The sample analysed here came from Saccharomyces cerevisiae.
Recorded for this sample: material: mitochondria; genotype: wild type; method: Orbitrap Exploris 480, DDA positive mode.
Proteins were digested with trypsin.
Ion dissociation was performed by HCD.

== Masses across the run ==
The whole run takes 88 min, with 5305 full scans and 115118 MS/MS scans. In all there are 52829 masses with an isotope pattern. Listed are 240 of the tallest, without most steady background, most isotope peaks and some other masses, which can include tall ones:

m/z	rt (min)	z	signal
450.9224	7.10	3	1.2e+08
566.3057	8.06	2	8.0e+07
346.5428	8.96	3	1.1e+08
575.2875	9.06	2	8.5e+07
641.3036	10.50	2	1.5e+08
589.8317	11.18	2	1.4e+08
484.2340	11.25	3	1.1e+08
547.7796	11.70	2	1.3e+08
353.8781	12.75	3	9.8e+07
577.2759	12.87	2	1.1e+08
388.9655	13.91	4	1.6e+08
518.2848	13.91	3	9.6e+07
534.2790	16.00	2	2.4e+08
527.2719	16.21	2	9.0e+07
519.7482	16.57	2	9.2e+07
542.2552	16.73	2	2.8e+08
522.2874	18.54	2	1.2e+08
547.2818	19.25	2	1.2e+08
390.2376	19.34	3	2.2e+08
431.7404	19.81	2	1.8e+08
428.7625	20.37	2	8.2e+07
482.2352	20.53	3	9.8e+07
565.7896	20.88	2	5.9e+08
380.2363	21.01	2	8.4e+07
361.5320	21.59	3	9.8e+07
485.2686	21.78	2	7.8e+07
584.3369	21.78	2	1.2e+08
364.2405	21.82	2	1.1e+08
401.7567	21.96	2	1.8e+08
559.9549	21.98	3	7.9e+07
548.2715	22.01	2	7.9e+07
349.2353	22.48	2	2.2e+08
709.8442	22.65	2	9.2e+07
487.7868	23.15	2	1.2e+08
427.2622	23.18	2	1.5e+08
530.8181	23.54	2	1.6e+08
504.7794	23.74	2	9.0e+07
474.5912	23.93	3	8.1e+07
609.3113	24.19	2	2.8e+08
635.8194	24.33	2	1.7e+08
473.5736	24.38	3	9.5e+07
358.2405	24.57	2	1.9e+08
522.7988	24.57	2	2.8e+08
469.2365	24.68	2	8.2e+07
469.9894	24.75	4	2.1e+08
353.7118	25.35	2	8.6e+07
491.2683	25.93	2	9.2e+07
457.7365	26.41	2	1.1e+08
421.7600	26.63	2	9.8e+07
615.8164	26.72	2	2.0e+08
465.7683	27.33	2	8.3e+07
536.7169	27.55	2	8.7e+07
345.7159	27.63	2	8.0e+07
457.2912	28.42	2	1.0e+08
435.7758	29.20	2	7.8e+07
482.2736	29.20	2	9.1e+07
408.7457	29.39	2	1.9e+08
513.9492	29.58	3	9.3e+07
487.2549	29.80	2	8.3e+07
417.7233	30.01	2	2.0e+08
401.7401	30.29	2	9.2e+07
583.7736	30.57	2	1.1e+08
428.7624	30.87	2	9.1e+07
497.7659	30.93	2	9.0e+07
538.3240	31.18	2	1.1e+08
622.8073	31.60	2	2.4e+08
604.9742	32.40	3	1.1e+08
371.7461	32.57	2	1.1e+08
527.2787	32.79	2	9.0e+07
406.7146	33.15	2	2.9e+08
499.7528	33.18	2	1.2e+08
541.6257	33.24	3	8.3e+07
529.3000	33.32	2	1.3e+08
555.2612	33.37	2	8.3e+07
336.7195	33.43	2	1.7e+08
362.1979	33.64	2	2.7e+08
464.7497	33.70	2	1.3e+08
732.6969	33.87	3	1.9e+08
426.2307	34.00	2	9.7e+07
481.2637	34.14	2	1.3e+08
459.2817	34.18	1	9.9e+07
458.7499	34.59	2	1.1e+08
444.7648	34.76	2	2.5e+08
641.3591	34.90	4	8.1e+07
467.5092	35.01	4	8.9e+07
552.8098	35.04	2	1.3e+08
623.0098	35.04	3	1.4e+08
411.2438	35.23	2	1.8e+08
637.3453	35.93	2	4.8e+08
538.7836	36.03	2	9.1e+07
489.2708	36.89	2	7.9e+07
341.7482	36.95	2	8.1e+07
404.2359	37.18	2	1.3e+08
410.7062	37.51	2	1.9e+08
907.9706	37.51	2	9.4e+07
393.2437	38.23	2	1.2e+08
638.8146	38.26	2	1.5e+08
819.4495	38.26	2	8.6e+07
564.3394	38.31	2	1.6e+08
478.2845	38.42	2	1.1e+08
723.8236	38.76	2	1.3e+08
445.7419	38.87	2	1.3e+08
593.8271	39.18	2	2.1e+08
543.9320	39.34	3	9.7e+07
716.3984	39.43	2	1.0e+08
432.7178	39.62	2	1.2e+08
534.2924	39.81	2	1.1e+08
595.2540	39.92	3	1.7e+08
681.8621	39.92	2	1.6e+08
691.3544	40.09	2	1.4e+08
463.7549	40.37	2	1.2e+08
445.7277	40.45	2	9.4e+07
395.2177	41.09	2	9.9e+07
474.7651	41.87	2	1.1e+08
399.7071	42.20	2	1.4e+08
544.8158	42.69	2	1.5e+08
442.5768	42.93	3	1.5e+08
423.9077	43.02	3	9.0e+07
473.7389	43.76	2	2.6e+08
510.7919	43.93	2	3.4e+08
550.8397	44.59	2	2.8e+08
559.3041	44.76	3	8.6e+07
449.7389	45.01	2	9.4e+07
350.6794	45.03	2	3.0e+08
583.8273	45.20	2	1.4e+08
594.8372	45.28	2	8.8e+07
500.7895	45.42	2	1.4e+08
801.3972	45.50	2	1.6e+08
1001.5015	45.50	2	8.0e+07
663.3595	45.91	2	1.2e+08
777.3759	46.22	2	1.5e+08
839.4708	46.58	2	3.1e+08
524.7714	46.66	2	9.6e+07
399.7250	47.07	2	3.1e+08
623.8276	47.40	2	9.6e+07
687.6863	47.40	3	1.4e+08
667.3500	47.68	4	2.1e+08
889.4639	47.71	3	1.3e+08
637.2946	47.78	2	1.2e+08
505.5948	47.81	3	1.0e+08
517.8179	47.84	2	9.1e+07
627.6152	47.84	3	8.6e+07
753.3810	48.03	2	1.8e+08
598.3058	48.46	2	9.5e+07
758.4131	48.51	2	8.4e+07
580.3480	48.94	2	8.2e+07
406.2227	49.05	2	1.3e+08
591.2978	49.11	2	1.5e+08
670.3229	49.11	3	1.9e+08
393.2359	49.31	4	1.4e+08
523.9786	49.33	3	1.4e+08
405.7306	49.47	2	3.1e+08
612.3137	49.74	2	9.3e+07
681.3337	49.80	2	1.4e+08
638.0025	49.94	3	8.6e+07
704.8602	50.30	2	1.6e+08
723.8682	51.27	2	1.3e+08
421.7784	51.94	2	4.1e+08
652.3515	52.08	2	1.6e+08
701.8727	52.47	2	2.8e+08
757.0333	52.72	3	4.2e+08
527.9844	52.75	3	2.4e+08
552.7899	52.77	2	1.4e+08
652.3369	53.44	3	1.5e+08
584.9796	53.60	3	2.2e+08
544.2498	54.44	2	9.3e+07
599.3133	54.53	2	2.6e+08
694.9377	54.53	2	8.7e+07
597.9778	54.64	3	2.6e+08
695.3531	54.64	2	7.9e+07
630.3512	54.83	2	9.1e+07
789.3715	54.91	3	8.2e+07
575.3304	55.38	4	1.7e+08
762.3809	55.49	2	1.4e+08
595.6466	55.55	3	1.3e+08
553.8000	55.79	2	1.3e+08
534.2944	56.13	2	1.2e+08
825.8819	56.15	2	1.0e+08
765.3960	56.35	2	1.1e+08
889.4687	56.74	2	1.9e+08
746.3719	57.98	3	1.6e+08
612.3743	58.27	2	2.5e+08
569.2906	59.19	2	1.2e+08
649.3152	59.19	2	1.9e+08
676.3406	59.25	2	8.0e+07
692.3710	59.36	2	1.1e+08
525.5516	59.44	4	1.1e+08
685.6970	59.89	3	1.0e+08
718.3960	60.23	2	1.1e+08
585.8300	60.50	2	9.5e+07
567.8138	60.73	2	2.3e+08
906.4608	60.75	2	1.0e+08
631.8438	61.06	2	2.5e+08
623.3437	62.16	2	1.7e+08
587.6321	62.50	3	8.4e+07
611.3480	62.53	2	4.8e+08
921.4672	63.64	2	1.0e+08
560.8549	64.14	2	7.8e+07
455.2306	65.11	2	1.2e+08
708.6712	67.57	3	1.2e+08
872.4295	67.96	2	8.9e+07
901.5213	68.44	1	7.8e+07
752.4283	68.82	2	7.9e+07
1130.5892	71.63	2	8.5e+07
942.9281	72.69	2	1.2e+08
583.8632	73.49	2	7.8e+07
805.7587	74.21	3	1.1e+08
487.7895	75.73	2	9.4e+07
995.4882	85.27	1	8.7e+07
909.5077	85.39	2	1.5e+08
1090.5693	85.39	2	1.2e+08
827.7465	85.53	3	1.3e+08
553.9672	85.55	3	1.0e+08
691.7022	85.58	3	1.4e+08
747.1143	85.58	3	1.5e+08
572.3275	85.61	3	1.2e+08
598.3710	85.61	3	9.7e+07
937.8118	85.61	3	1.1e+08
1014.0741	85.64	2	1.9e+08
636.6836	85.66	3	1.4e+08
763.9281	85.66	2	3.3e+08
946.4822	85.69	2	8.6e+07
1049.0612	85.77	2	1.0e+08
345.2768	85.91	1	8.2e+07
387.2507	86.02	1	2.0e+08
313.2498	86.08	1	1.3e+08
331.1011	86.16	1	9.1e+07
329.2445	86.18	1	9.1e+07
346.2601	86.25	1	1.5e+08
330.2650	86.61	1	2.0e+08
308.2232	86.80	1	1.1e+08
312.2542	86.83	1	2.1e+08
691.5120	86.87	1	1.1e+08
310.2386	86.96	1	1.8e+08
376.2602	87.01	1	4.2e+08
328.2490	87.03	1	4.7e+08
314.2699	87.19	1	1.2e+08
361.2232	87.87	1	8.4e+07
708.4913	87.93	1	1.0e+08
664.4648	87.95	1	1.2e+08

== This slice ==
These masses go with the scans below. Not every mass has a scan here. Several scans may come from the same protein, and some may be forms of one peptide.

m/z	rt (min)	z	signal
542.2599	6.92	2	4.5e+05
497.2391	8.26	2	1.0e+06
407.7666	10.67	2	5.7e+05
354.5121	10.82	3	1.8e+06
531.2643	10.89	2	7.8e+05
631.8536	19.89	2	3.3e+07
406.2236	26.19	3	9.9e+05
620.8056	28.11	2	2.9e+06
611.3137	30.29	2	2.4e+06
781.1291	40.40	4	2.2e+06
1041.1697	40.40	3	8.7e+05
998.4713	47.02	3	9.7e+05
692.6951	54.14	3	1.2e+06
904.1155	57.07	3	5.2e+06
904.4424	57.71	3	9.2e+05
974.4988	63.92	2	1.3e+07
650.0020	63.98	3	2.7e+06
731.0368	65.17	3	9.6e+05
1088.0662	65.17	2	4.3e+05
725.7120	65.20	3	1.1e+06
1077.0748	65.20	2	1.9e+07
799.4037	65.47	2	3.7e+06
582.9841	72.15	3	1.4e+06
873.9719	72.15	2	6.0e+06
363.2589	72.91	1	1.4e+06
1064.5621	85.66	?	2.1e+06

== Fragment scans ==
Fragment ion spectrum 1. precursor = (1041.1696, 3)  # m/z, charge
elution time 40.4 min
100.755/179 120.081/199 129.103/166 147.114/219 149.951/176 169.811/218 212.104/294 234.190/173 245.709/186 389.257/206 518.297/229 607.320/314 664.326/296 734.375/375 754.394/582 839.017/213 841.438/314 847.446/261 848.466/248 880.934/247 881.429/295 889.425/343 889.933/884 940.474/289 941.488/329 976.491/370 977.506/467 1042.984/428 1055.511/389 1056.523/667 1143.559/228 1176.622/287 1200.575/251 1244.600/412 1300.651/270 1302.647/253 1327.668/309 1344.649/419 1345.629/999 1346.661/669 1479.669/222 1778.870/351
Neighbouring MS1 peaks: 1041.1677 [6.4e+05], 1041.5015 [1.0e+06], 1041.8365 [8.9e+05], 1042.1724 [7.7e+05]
Rank 1: RYSSLFSVDSTTPNSSSETVELSEENKK (confidence 0.90)
Source protein: Large ribosomal subunit protein bL31m (MRPL36, P36531)
Peak assignments: y1 +K (147.114); y3 +NK (389.257); y4 +E (518.297); y6 +SE (734.375); y7 +L (847.446); y8 +E (976.491); y10 +TV (1176.622); y16 2+ (889.425); b5 (607.320); b6 +F (754.394); b8 +SV (940.474); b9 +D (1055.511); b12 +STT (1344.649); y1-H2O (129.103); b27-NH3 2+ (1479.669); immonium F (120.081)

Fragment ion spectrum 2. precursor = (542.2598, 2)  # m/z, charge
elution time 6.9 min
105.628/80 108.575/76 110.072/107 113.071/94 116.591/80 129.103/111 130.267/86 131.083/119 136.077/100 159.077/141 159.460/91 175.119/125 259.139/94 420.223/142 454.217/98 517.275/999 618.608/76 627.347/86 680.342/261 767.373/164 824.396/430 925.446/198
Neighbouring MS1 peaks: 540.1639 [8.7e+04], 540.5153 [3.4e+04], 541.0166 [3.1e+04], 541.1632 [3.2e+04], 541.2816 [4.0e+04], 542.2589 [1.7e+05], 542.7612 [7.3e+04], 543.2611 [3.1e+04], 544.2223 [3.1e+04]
Rank 1: ASTGSYPGSTR (confidence 0.99)
Source protein: Large ribosomal subunit protein bL31m (MRPL36, P36531)
Peak assignments: y1 +R (175.119); y4 +GST (420.223); y5 +P (517.275); y5 2+ (259.139); y6 +Y (680.342); y7 +S (767.373); y8 +G (824.396); y9 +T (925.446); b2 +AS (159.077); y9-H2O 2+ (454.217); a2 (131.083); immonium Y (136.077)

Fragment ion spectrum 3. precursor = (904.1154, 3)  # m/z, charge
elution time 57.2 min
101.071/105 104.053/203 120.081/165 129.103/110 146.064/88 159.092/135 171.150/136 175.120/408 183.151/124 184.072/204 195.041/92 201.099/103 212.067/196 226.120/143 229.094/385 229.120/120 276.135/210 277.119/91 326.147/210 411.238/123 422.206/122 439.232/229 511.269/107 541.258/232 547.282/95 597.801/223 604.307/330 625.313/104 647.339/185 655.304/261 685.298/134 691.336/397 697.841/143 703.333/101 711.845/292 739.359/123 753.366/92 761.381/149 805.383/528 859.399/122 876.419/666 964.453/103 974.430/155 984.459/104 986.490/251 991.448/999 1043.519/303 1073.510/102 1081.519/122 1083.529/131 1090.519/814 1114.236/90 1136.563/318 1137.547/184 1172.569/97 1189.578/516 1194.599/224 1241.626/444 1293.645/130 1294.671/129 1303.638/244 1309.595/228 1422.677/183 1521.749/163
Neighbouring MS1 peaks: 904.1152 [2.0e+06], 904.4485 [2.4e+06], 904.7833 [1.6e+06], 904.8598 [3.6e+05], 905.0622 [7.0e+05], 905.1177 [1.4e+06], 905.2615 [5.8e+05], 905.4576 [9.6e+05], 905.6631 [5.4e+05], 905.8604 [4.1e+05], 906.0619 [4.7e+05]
Rank 1: NNPLWNPSRDDLVVVDANSGGSLDR (confidence 0.99)
Source protein: Large ribosomal subunit protein bL31m (MRPL36, P36531)
Peak assignments: y1 +R (175.120); y5 (547.282); y6 +G (604.307); y7 +S (691.336); y8 +N (805.383); y9 +A (876.419); y10 +D (991.448); y11 +V (1090.519); y12 +V (1189.578); y19 2+ (986.490); y20 2+ +N (1043.519); y21 2+ +W (1136.563); y23 2+ +PL (1241.626); b2 +NN (229.094); b3 +P (326.147); b4 +L (439.232); b5 +W (625.313); b6 +N (739.359); b11 (1309.595); b11 2+ (655.304); b12 +L (1422.677); b12 2+ (711.845); b13 +V (1521.749); b13 2+ (761.381); y9-NH3 (859.399); y10-NH3 (974.430); y12-NH3 (1172.569); b2-NH3 (212.067); b4-NH3 (422.206); b12-NH3 2+ (703.333); b20-H2O 2+ (1073.510); a2 (201.099); a4 (411.238); int. DL (229.120); int. NPLW (511.269); immonium W (159.092)

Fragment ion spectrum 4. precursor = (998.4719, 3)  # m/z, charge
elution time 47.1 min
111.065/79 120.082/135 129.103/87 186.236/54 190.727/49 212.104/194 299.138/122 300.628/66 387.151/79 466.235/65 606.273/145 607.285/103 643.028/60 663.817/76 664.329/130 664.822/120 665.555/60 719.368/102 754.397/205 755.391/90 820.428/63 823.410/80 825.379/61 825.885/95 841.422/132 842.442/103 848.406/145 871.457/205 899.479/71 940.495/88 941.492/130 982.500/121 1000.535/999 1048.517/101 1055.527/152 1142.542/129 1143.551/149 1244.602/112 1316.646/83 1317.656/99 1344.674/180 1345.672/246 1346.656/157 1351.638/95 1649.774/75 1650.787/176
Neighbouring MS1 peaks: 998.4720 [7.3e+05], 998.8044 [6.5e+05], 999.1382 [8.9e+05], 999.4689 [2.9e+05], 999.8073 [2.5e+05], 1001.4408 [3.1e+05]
Compared with scan 1, this peptide measures about 128.09 Da lighter. Recurring here: that scan's b6, b8, b9 and b12. Shifted by that mass, divided by the ion's charge: that scan's y6 to 606.273 (y5 here), y7 to 719.368 (y6 here), y8 to 848.406 (y7 here), y10 to 1048.517 (y9 here), y16 2+ to 825.379 (y15 2+ here).
Rank 1: RYSSLFSVDSTTPNSSSETVELSEENK (confidence 0.90)
Source protein: Large ribosomal subunit protein bL31m (MRPL36, P36531)
Peak assignments: y5 (606.273); y6 +L (719.368); y7 +E (848.406); y9 +TV (1048.517); y12 +SSE (1351.638); y15 +PNS (1649.774); y15 2+ (825.379); b6 (754.397); b7 +S (841.422); b8 +V (940.495); b9 +D (1055.527); b10 +S (1142.542); b12 +TT (1344.674); y1-H2O (129.103); b7-H2O (823.410); b12-H2O 2+ (663.817); b12-NH3 2+ (664.329); int. PNS (299.138); immonium F (120.082); y15 2+ M+1 (825.885); b10 M+1 (1143.551); b12 M+1 (1345.672)

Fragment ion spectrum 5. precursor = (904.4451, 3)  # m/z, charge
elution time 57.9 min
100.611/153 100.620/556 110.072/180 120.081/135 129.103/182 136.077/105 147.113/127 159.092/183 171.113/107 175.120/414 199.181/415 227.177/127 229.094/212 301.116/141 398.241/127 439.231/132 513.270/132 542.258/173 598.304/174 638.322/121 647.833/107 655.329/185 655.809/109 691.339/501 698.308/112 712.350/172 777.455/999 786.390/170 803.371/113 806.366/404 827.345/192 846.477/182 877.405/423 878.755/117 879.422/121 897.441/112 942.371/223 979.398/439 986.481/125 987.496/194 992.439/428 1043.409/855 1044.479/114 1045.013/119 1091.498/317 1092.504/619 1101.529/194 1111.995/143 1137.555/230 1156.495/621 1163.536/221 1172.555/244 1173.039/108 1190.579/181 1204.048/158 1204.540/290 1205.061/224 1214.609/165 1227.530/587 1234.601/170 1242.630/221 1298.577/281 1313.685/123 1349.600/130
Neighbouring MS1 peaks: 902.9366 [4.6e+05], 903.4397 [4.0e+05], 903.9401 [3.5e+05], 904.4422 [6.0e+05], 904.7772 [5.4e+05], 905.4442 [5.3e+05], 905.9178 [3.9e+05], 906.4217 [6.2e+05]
Against scan 3, this peptide measures about 0.99 Da heavier. Shared peaks include that scan's b2, b4, y1 and y7. Shifted by that mass: scan 3's y8 to 806.366, y9 to 877.405, y10 to 992.439, y11 to 1091.498, y12 to 1190.579.
Rank 1: NNPLWNPSRDDLVVVDAN(deam)SGGSLDR (confidence 0.90)
Source protein: Large ribosomal subunit protein bL31m (MRPL36, P36531)
Peak assignments: y1 +R (175.120); y7 (691.339); y8 +N(deam) (806.366); y9 +A (877.405); y10 +D (992.439); y11 +V (1091.498); y12 +V (1190.579); b2 +NN (229.094); b4 +PL (439.231); y12-H2O (1172.555); immonium W (159.092)

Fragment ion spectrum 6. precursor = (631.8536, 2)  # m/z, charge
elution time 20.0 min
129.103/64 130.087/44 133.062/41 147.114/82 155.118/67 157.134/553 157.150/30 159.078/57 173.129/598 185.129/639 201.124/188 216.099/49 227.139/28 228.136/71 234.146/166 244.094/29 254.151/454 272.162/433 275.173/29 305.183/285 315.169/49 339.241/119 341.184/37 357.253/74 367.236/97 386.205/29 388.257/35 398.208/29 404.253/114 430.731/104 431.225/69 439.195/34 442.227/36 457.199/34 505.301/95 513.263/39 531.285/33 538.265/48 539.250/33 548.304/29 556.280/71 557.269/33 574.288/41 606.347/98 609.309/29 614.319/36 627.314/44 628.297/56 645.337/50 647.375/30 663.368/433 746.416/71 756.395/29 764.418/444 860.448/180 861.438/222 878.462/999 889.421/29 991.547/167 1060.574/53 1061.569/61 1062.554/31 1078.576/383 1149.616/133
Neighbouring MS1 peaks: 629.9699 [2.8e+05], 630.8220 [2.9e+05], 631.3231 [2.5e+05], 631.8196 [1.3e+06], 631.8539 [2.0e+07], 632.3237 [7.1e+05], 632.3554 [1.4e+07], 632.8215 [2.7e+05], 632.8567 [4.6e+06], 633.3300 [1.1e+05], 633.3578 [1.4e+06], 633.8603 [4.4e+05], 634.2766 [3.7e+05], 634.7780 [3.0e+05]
Rank 1: LASINTGTTVASK (confidence 0.99)
Source protein: MICOS complex subunit MIC60 (MIC60, P36112)
Peak assignments: y1 +K (147.114); y2 +S (234.146); y3 +A (305.183); y4 +V (404.253); y5 +T (505.301); y6 +T (606.347); y7 +G (663.368); y8 +T (764.418); y9 +N (878.462); y10 +I (991.547); y11 +S (1078.576); y12 +A (1149.616); b2 +LA (185.129); b3 +S (272.162); y1-H2O (129.103); y1-NH3 (130.087); y9-H2O (860.448); y9-NH3 (861.438); y9-H2O 2+ (430.731); y9-NH3 2+ (431.225); y11-H2O (1060.574); y11-NH3 2+ (531.285); b3-H2O (254.151); b4-H2O (367.236); a2 (157.134); int. AS (159.078); int. SI-CO (173.129); int. SI (201.124); int. NT (216.099); int. IN (228.136); int. SIN (315.169); int. ASIN (386.205); y11-H2O M+1 (1061.569)

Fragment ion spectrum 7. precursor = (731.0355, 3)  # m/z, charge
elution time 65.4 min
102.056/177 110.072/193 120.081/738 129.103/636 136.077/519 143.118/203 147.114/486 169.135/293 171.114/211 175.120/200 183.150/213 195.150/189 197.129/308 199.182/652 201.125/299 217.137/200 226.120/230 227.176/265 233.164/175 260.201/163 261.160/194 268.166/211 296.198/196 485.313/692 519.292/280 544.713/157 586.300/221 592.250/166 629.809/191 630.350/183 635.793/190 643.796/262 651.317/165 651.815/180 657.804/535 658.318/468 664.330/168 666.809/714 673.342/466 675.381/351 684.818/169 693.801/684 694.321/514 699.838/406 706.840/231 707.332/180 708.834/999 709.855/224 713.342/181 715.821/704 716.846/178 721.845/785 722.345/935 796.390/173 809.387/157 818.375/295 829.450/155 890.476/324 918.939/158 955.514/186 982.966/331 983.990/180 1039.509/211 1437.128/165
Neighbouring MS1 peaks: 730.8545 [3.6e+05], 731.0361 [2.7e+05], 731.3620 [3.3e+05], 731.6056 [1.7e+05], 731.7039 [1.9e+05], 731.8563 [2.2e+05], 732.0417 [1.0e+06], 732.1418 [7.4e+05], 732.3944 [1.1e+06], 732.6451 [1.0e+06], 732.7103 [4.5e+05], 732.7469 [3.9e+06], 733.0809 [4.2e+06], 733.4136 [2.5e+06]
Rank 1: ILSLEPLNIETENSDPQLK + a calcium ion in place of two protons (+37.947 Da) (site open) (confidence 0.40)
Source protein: MICOS complex subunit MIC60 (MIC60, P36112), if the peptide is right
Peak assignments: y1 +K (147.114); y2 +L (260.201); y4 +PQ (485.313); y17 2+ (982.966); y18 2+ +L (1039.509); b2 +IL (227.176); y1-H2O (129.103); y14-H2O 2+ (809.387); b3-H2O (296.198); a2 (199.182); immonium E (102.056)

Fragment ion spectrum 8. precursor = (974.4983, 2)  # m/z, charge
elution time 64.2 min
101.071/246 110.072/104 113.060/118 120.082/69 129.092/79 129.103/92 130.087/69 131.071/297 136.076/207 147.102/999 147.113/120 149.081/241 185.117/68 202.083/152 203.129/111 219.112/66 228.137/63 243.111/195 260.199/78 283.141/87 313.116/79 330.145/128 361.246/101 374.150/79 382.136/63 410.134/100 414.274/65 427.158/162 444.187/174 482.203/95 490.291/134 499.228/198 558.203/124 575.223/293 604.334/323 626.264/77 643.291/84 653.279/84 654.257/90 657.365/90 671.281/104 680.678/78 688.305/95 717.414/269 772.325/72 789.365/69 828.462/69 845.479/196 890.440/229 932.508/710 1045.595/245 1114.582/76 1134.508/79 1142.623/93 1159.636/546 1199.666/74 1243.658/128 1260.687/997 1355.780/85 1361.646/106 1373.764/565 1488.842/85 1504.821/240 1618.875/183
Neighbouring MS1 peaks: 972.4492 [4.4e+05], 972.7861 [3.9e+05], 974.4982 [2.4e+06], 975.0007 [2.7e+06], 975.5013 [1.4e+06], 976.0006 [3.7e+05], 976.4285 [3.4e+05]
Rank 1: SNQNMLTNLSQLNETLK (confidence 0.99)
Source protein: MICOS complex subunit MIC60 (MIC60, P36112)
Peak assignments: y1 +K (147.113); y2 +L (260.199); y3 +T (361.246); y4 +E (490.291); y5 +N (604.334); y6 +L (717.414); y7 +Q (845.479); y8 +S (932.508); y9 +L (1045.595); y10 +N (1159.636); y11 +T (1260.687); y12 +L (1373.764); y13 +M (1504.821); y14 +N (1618.875); b2 +SN (202.083); b3 +Q (330.145); b4 +N (444.187); b5 +M (575.223); b6 +L (688.305); b7 +T (789.365); y1-H2O (129.103); y1-NH3 (130.087); y7-NH3 (828.462); y10-NH3 (1142.623); y11-NH3 (1243.658); y12-H2O (1355.780); b3-NH3 (313.116); b4-NH3 (427.158); b5-NH3 (558.203); b6-NH3 (671.281); b7-NH3 (772.325); int. NL (228.137); int. NQ (243.111); int. QNM (374.150); immonium Q (101.071)

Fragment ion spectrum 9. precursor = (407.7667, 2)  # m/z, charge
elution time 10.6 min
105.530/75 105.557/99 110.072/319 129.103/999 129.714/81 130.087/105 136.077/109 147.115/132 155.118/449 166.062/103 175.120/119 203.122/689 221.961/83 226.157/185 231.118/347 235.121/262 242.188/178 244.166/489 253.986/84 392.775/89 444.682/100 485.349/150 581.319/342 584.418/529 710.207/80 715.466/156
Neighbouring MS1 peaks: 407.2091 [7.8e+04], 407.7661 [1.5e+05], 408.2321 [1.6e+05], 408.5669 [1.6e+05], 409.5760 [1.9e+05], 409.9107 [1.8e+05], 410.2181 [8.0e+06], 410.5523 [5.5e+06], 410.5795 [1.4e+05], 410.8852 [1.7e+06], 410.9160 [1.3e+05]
Rank 1: VMVLKPK (confidence 0.99)
Source protein: Small ribosomal subunit protein uS12m (MRPS12, P53732)
Peak assignments: y1 +K (147.115); y2 +P (244.166); y4 +LK (485.349); y5 +V (584.418); y6 +M (715.466); b2 +VM (231.118); y1-H2O (129.103); y1-NH3 (130.087); y2-H2O (226.157); a2 (203.122); int. LK (242.188)

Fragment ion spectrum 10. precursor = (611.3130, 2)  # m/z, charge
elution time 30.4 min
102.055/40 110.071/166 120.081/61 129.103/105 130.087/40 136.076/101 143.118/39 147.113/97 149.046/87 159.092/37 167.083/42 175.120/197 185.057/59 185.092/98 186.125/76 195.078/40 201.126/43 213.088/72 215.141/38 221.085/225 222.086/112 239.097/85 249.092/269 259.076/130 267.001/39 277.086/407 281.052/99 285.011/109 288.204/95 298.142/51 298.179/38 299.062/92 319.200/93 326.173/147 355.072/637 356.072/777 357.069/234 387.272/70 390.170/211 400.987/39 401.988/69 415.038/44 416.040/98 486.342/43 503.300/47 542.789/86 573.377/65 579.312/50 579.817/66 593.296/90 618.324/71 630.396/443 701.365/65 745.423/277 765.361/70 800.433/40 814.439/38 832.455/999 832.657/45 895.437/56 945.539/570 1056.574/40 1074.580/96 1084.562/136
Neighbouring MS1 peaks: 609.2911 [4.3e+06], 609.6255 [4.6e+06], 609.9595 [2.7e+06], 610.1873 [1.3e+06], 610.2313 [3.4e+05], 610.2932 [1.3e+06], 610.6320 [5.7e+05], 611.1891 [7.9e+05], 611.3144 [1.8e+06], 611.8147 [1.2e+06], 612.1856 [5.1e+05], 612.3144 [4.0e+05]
Rank 1: M(ox)ELSDGSVVIR (confidence 0.99)
Source protein: Large ribosomal subunit protein bL31m (MRPL36, P36531)
Peak assignments: y1 +R (175.120); y2 +I (288.204); y3 +V (387.272); y4 +V (486.342); y5 +S (573.377); y6 +G (630.396); y7 +D (745.423); y8 +S (832.455); y9 +L (945.539); y10 +E (1074.580); b2 +M(ox)E (277.086); b3 +L (390.170); y8-H2O (814.439); y10-H2O (1056.574); b2-CH4SO (213.088); b2-H2O (259.076); b3-CH4SO (326.173); a2 (249.092); prec-CH4SO 2+ (579.312); int. LS (201.126); immonium E (102.055); prec-CH4SO 2+ M+1 (579.817)

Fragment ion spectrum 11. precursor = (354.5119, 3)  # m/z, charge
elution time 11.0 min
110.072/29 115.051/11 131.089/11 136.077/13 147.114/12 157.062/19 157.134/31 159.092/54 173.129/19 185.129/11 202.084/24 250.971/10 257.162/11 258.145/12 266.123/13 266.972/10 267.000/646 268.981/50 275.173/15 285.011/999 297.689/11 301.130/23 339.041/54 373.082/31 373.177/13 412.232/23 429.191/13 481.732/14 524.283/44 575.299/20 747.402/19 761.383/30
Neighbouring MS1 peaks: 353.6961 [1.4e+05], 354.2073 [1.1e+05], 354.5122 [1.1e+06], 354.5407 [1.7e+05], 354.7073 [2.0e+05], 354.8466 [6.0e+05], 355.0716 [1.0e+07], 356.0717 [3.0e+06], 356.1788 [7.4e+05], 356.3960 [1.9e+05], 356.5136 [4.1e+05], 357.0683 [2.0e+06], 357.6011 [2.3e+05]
Rank 1: VSNWYHQK (confidence 0.90)
Source protein: Succinate dehydrogenase [ubiquinone] cytochrome b subunit, mitochondrial (SDH3, P33421)
Peak assignments: y1 +K (147.114); y2 +Q (275.173); y3 +H (412.232); y4 +Y (575.299); y5 +W (761.383); y7 2+ +SN (481.732); y2-H2O (257.162); y2-NH3 (258.145); immonium H (110.072); immonium Y (136.077); immonium W (159.092)

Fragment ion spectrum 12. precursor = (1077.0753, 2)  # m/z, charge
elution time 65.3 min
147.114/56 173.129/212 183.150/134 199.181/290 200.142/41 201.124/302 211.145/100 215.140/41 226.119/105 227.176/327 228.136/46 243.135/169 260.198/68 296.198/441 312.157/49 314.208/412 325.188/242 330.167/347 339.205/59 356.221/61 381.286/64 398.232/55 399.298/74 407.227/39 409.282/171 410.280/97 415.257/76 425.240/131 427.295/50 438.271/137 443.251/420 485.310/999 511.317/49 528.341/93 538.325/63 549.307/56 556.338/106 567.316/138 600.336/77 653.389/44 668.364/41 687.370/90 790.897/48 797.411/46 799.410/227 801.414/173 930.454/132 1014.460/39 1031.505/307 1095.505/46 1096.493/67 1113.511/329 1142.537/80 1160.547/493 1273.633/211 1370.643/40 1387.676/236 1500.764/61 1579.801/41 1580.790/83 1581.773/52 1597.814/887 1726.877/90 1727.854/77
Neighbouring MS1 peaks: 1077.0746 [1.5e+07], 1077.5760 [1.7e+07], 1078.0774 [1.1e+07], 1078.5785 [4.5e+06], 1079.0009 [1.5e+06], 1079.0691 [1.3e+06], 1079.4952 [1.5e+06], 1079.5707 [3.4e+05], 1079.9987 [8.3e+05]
Rank 1: ILSLEPLNIETENSDPQLK (confidence 0.99)
Source protein: MICOS complex subunit MIC60 (MIC60, P36112)
Peak assignments: y1 +K (147.114); y2 +L (260.198); y4 +PQ (485.310); y5 +D (600.336); y6 +S (687.370); y7 +N (801.414); y8 +E (930.454); y9 +T (1031.505); y10 +E (1160.547); y11 +I (1273.633); y12 +N (1387.676); y13 +L (1500.764); y14 +P (1597.814); y14 2+ (799.410); b2 +IL (227.176); b3 +S (314.208); b4 +L (427.295); b5 +E (556.338); b6 +P (653.389); y10-H2O (1142.537); y12-NH3 (1370.643); y14-H2O (1579.801); y14-NH3 (1580.790); y14-NH3 2+ (790.897); b3-H2O (296.198); b4-H2O (409.282); b5-H2O (538.325); a2 (199.181); a4 (399.298); a5 (528.341); int. LS-CO (173.129); int. PL-CO (183.150); int. LN-CO (200.142); int. LS (201.124); int. PL (211.145); int. LE-CO (215.140); int. PQ (226.119); int. LN (228.136); int. LE (243.135); int. SLE-H2O (312.157); int. PLN (325.188); int. SLE (330.167); int. PQL (339.205); int. PLNI (438.271); int. LSLE (443.251); int. PLNIE (567.316); int. PLNIET (668.364)

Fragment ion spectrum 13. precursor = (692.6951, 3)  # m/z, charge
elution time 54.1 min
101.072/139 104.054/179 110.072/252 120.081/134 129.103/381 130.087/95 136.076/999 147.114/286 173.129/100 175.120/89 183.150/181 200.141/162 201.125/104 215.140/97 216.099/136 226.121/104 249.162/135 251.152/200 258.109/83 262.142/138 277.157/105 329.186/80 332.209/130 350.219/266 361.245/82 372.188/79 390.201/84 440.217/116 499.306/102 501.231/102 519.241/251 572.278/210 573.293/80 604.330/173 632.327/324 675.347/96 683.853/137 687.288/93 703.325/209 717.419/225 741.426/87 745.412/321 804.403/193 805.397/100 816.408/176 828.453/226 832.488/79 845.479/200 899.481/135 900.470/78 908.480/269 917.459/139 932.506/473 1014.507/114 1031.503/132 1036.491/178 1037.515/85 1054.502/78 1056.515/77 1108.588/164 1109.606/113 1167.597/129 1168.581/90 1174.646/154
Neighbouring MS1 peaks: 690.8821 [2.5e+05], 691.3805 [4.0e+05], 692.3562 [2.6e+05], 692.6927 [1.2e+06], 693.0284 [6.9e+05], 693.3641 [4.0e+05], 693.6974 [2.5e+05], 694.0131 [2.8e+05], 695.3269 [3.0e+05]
Compared with scan 8, the neutral mass is about 128.08 Da heavier. The peaks in common include that scan's y1, y3, y5, y6, y7 and y8. Shifted by that mass: scan 8's b4 to 572.278 (b5 here), b7 to 917.459 (b8 here).
Rank 1: KSNQNMLTNLSQLNETLK (confidence 0.90)
Source protein: MICOS complex subunit MIC60 (MIC60, P36112)
Peak assignments: y1 +K (147.114); y3 +TL (361.245); y5 +NE (604.330); y6 +L (717.419); y7 +Q (845.479); y8 +S (932.506); b5 (572.278); b6 +M (703.325); b7 +L (816.408); b8 +T (917.459); b9 +N (1031.503); y1-H2O (129.103); y1-NH3 (130.087); y7-NH3 (828.453); int. LTN (329.186); immonium Q (101.072); immonium M (104.054)

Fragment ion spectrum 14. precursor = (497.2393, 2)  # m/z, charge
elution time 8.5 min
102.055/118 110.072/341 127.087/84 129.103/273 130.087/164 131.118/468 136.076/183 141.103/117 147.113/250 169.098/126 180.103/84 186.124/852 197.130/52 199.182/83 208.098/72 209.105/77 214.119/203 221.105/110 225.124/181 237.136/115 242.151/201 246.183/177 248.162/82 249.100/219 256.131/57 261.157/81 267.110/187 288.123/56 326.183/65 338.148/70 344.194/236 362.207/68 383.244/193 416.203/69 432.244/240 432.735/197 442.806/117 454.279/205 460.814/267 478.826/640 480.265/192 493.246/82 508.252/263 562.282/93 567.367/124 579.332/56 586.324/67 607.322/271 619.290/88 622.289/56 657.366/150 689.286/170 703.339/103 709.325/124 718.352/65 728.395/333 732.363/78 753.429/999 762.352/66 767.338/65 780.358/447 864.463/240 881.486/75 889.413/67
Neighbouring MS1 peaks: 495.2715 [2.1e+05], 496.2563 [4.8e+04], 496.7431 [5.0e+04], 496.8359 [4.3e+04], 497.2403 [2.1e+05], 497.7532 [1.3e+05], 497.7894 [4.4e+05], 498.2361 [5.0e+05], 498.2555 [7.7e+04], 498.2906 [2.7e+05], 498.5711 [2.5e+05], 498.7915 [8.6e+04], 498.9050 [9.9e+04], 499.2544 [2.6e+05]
Rank 1: NVASEMNTK (confidence 0.99)
Source protein: Succinate dehydrogenase [ubiquinone] cytochrome b subunit, mitochondrial (SDH3, P33421)
Peak assignments: y1 +K (147.113); y2 +T (248.162); y3 +N (362.207); y4 +M (493.246); y5 +E (622.289); y6 +S (709.325); y7 +A (780.358); b2 +NV (214.119); y1-H2O (129.103); y1-NH3 (130.087); y3-H2O (344.194); y7-H2O (762.352); a2 (186.124); int. ASE (288.123); immonium E (102.055)

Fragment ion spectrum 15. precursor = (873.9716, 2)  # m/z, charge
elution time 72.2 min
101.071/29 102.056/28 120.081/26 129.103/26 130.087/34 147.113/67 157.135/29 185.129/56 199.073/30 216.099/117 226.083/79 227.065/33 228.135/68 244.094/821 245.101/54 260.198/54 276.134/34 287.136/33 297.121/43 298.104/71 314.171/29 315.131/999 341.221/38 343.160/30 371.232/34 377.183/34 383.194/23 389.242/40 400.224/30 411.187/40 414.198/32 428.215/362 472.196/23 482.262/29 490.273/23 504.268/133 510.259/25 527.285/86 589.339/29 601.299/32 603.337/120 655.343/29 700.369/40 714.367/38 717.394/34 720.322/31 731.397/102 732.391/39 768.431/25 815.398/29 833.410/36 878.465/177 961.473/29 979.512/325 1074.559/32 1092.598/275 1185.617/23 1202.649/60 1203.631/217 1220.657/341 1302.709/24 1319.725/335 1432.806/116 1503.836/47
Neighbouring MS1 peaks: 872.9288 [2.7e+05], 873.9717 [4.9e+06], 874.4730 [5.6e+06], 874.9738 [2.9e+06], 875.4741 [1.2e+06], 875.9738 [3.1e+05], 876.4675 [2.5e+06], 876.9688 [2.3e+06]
Rank 1: NEALVQLTFQVDEIK (confidence 0.99)
Source protein: MICOS complex subunit MIC60 (MIC60, P36112)
Peak assignments: y1 +K (147.113); y2 +I (260.198); y3 +E (389.242); y4 +D (504.268); y5 +V (603.337); y6 +Q (731.397); y7 +F (878.465); y8 +T (979.512); y9 +L (1092.598); y10 +Q (1220.657); y11 +V (1319.725); y12 +L (1432.806); y13 +A (1503.836); b2 +NE (244.094); b3 +A (315.131); b4 +L (428.215); b5 +V (527.285); b6 +Q (655.343); b7 +L (768.431); y1-H2O (129.103); y1-NH3 (130.087); y3-H2O (371.232); y6-NH3 (714.367); y10-H2O (1202.649); y10-NH3 (1203.631); y11-NH3 (1302.709); b2-H2O (226.083); b2-NH3 (227.065); b3-H2O (297.121); b3-NH3 (298.104); b4-NH3 (411.187); b5-NH3 (510.259); a2 (216.099); a3 (287.136); a4 (400.224); int. AL-CO (157.135); int. AL (185.129); int. VQ (228.135); int. FQ (276.134); int. EAL (314.171); int. LVQ (341.221); int. QVD (343.160); int. TFQ (377.183); immonium Q (101.071); immonium E (102.056); immonium F (120.081)

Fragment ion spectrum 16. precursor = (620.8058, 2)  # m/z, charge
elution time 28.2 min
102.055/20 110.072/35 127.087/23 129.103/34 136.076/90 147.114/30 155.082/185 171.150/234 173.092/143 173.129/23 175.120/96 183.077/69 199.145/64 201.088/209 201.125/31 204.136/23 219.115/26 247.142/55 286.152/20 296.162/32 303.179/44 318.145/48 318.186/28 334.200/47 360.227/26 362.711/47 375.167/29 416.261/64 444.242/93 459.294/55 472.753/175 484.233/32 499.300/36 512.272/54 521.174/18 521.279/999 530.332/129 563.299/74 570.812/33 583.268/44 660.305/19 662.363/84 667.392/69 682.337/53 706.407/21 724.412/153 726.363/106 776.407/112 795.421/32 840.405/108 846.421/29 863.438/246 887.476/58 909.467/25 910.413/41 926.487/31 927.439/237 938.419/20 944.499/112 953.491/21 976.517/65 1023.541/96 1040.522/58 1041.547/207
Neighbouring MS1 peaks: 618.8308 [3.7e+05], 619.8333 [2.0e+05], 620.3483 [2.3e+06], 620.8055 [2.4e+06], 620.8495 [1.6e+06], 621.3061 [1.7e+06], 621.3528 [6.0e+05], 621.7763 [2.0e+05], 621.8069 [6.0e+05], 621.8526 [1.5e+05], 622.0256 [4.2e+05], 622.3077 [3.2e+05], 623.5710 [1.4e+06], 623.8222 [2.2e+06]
Rank 1: EALSNYM(ox)IQR (confidence 0.99)
Source protein: MICOS complex subunit MIC60 (MIC60, P36112)
Peak assignments: y1 +R (175.120); y2 +Q (303.179); y3 +I (416.261); y4 +M(ox) (563.299); y5 +Y (726.363); y6 +N (840.405); y7 +S (927.439); y8 +L (1040.522); b2 +EA (201.088); y2-NH3 (286.152); y4-CH4SO (499.300); y5-CH4SO (662.363); y6-CH4SO (776.407); y7-CH4SO (863.438); y7-NH3 (910.413); b2-H2O (183.077); b3-H2O (296.162); b6-H2O (660.305); a1 (102.055); a2 (173.092); immonium Y (136.076)

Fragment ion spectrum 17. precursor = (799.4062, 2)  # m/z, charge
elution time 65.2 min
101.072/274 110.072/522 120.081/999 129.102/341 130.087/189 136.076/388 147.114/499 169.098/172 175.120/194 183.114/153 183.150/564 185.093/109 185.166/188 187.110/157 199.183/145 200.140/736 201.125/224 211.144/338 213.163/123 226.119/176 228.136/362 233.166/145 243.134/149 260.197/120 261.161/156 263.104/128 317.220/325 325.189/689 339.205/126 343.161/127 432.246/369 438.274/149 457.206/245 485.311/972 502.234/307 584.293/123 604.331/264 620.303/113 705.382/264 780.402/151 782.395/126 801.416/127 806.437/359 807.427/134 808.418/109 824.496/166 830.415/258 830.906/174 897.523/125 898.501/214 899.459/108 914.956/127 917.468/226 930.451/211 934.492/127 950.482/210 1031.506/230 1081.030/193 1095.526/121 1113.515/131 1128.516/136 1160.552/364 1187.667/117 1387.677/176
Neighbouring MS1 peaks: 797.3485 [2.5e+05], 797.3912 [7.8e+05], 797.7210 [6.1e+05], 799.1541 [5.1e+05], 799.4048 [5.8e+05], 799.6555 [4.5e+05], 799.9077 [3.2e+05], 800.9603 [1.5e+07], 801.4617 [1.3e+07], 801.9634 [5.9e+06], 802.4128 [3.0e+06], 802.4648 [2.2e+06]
Compared with scan 12, the neutral mass is about 555.34 Da lighter. Shared peaks include that scan's y1, y2, y4, y7, y8, y9, y10 and y12.
Rank 1: PLNIETENSDPQLK (confidence 0.99)
Source protein: MICOS complex subunit MIC60 (MIC60, P36112)
Peak assignments: y1 +K (147.114); y2 +L (260.197); y4 +PQ (485.311); y7 +NSD (801.416); y8 +E (930.451); y9 +T (1031.506); y10 +E (1160.552); y12 +NI (1387.677); b2 +PL (211.144); b3 +N (325.189); b4 +I (438.274); b10 (1113.515); y1-H2O (129.102); y1-NH3 (130.087); a2 (183.150); int. PQL (339.205); immonium Q (101.072)

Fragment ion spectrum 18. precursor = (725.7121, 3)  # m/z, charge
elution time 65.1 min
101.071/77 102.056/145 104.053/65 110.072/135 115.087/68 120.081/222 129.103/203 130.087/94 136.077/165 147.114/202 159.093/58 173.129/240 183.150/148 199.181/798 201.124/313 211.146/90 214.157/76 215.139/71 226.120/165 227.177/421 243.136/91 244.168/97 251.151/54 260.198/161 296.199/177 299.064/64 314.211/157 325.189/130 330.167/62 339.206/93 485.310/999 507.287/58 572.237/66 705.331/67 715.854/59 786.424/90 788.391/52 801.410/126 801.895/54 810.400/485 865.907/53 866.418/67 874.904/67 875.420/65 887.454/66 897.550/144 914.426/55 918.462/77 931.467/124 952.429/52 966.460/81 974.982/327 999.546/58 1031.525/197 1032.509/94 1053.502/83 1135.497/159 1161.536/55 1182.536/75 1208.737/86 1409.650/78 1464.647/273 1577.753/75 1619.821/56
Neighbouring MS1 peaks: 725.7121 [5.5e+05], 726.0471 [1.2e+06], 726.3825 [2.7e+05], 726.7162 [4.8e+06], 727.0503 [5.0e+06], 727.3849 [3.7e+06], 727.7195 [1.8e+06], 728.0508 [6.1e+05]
Relative to scan 12, this peptide measures about 21.98 Da heavier. Shared peaks include that scan's b2, b3, y1, y2, y4 and y7. Moved by the same mass: scan 12's y8 to 952.429, y9 to 1053.502, y10 to 1182.536, y12 to 1409.650, y14 to 1619.821.
Rank 1: ILSLEPLNIETENSDPQLK + a sodium ion in place of a proton (+21.982 Da) (site open) (confidence 0.90)
Source protein: MICOS complex subunit MIC60 (MIC60, P36112)
Peak assignments: y1 +K (147.114); y2 +L (260.198); y4 +PQ (485.310); y7 +NSD (801.410); y8 +E(na) (952.429); y9 +T (1053.502); y10 +E (1182.536); y12 +NI (1409.650); y12 2+ (705.331); y14 +PL (1619.821); y14 2+ (810.400); y15 2+ +E (874.904); y16 2+ +L (931.467); y17 2+ +S (974.982); y18 2+ +L (1031.525); b2 +IL (227.177); b3 +S (314.211); y1-H2O (129.103); y1-NH3 (130.087); y14-NH3 2+ (801.895); y15-H2O 2+ (865.907); y15-NH3 2+ (866.418); y17-NH3 2+ (966.460); b3-H2O (296.199); a2 (199.181); int. LS-CO (173.129); int. PL-CO (183.150); int. LS (201.124); int. PL (211.146); int. LE-CO (215.139); int. PQ (226.120); int. LE (243.136); int. PLN (325.189); int. SLE (330.167); int. PQL (339.206); immonium Q (101.071); immonium E (102.056)

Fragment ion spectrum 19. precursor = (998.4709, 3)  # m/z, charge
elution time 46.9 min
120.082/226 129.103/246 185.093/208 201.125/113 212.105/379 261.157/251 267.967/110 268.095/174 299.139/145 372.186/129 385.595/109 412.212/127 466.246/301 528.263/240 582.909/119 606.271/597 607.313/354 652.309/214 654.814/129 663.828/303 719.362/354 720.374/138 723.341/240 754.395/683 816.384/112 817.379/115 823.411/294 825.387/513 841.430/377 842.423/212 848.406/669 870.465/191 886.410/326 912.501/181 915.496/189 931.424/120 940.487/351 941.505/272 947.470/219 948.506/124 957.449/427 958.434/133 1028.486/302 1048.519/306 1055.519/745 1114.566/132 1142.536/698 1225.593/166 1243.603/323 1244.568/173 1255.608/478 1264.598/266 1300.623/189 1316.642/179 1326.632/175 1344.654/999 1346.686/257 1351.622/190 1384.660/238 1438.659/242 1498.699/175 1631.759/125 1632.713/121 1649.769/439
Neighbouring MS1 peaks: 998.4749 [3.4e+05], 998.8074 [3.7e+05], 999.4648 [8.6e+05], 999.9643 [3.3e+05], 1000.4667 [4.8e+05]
The same precursor as scan 4 and at about the same time. The peaks in common include that scan's b12, y5, y6, y7, y9, y12, y15 and y15 2+.
Rank 1: RYSSLFSVDSTTPNSSSETVELSEENK (confidence 0.99)
Source protein: Large ribosomal subunit protein bL31m (MRPL36, P36531)
Peak assignments: y2 +NK (261.157); y5 +SEE (606.271); y6 +L (719.362); y7 +E (848.406); y8 +V (947.470); y9 +T (1048.519); y11 +SE (1264.598); y12 +S (1351.622); y13 +S (1438.659); y15 +PN (1649.769); y15 2+ (825.387); b5 (607.313); b6 +F (754.395); b7 +S (841.430); b8 +V (940.487); b9 +D (1055.519); b9 2+ (528.263); b10 +S (1142.536); b11 +T (1243.603); b12 +T (1344.654); y1-H2O (129.103); y3-H2O (372.186); y15-H2O (1631.759); y15-NH3 (1632.713); y15-H2O 2+ (816.384); b7-H2O (823.411); b7-H2O 2+ (412.212); b11-H2O (1225.593); b12-H2O (1326.632); b12-H2O 2+ (663.828); a8 (912.501); int. SL (201.125); int. PN (212.105); int. PNS (299.139); immonium F (120.082)

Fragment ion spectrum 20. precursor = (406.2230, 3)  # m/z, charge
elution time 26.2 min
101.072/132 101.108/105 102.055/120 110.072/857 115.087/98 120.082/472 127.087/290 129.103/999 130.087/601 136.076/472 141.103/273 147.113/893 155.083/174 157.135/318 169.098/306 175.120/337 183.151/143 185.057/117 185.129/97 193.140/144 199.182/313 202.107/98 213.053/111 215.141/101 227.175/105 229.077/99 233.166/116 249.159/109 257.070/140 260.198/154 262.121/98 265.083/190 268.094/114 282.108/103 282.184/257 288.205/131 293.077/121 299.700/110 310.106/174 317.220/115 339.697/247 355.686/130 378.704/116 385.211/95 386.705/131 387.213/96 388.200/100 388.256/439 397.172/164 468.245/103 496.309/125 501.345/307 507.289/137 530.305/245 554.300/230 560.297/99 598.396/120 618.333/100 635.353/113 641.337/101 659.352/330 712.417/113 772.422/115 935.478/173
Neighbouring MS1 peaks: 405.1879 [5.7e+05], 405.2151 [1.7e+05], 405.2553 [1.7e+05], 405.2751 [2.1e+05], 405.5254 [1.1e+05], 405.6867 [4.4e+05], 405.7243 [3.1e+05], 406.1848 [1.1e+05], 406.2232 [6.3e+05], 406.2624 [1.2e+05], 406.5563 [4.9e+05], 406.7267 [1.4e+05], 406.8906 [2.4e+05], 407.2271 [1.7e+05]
Rank 1: PAIYHQFNVK (confidence 0.99)
Source protein: Large ribosomal subunit protein bL31m (MRPL36, P36531)
Peak assignments: y1 +K (147.113); y4 +FNV (507.289); y5 +Q (635.353); y6 +H (772.422); y6 2+ (386.705); y7 +Y (935.478); y7 2+ (468.245); y9 2+ +AI (560.297); b2 +PA (169.098); b3 +I (282.184); b6 2+ +YHQ (355.686); y1-H2O (129.103); y1-NH3 (130.087); y5-NH3 (618.333); a2 (141.103); immonium Q (101.072); immonium K (101.108); immonium H (110.072); immonium F (120.082); immonium Y (136.076)

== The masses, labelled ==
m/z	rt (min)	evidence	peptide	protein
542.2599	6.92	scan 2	ASTGSYPGSTR	MRPL36
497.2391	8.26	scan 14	NVASEMNTK	SDH3
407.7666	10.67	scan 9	VMVLKPK	MRPS12
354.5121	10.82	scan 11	VSNWYHQK	SDH3
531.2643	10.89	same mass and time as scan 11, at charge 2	VSNWYHQK	SDH3
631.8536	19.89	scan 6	LASINTGTTVASK	MIC60
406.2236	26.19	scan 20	PAIYHQFNVK	MRPL36
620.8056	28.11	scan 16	EALSNYM(ox)IQR	MIC60
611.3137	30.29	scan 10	M(ox)ELSDGSVVIR	MRPL36
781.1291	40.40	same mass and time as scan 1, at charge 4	RYSSLFSVDSTTPNSSSETVELSEENKK	MRPL36
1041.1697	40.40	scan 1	RYSSLFSVDSTTPNSSSETVELSEENKK	MRPL36
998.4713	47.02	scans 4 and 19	RYSSLFSVDSTTPNSSSETVELSEENK	MRPL36
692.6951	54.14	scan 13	KSNQNMLTNLSQLNETLK	MIC60
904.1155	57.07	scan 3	NNPLWNPSRDDLVVVDANSGGSLDR	MRPL36
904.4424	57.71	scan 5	NNPLWNPSRDDLVVVDAN(deam)SGGSLDR	MRPL36
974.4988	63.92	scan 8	SNQNMLTNLSQLNETLK	MIC60
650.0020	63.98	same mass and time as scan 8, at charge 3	SNQNMLTNLSQLNETLK	MIC60
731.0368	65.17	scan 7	ILSLEPLNIETENSDPQLK with a calcium ion in place of two protons (+37.947 Da); the site is not settled (only a guess)	MIC60, if the peptide is right
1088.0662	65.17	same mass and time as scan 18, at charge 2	ILSLEPLNIETENSDPQLK + a sodium ion in place of a proton (+21.982 Da) (site open)	MIC60
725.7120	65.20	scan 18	ILSLEPLNIETENSDPQLK + a sodium ion in place of a proton (+21.982 Da) (site open)	MIC60
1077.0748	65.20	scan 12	ILSLEPLNIETENSDPQLK	MIC60
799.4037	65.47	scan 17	PLNIETENSDPQLK	MIC60
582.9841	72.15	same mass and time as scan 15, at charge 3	NEALVQLTFQVDEIK	MIC60
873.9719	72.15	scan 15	NEALVQLTFQVDEIK	MIC60
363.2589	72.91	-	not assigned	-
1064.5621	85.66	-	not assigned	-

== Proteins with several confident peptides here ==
- Scans 1, 2, 3, 4, 5, 10, 19 and 20: 6 peptides of Large ribosomal subunit protein bL31m (MRPL36, P36531). These scans cover residues 11-21, 39-59, 76-100 and 104-131 of its 177 residues.
- Scans 6, 8, 12, 13, 15, 16, 17 and 18: 7 peptides of MICOS complex subunit MIC60 (MIC60, P36112). These scans cover residues 17-29, 129-147, 177-204 and 323-337 of its 540 residues. Scan 7 may belong here too.
- Scans 11 and 14: 2 peptides of Succinate dehydrogenase [ubiquinone] cytochrome b subunit, mitochondrial (SDH3, P33421). These scans cover residues 51-59 and 129-136 of its 198 residues.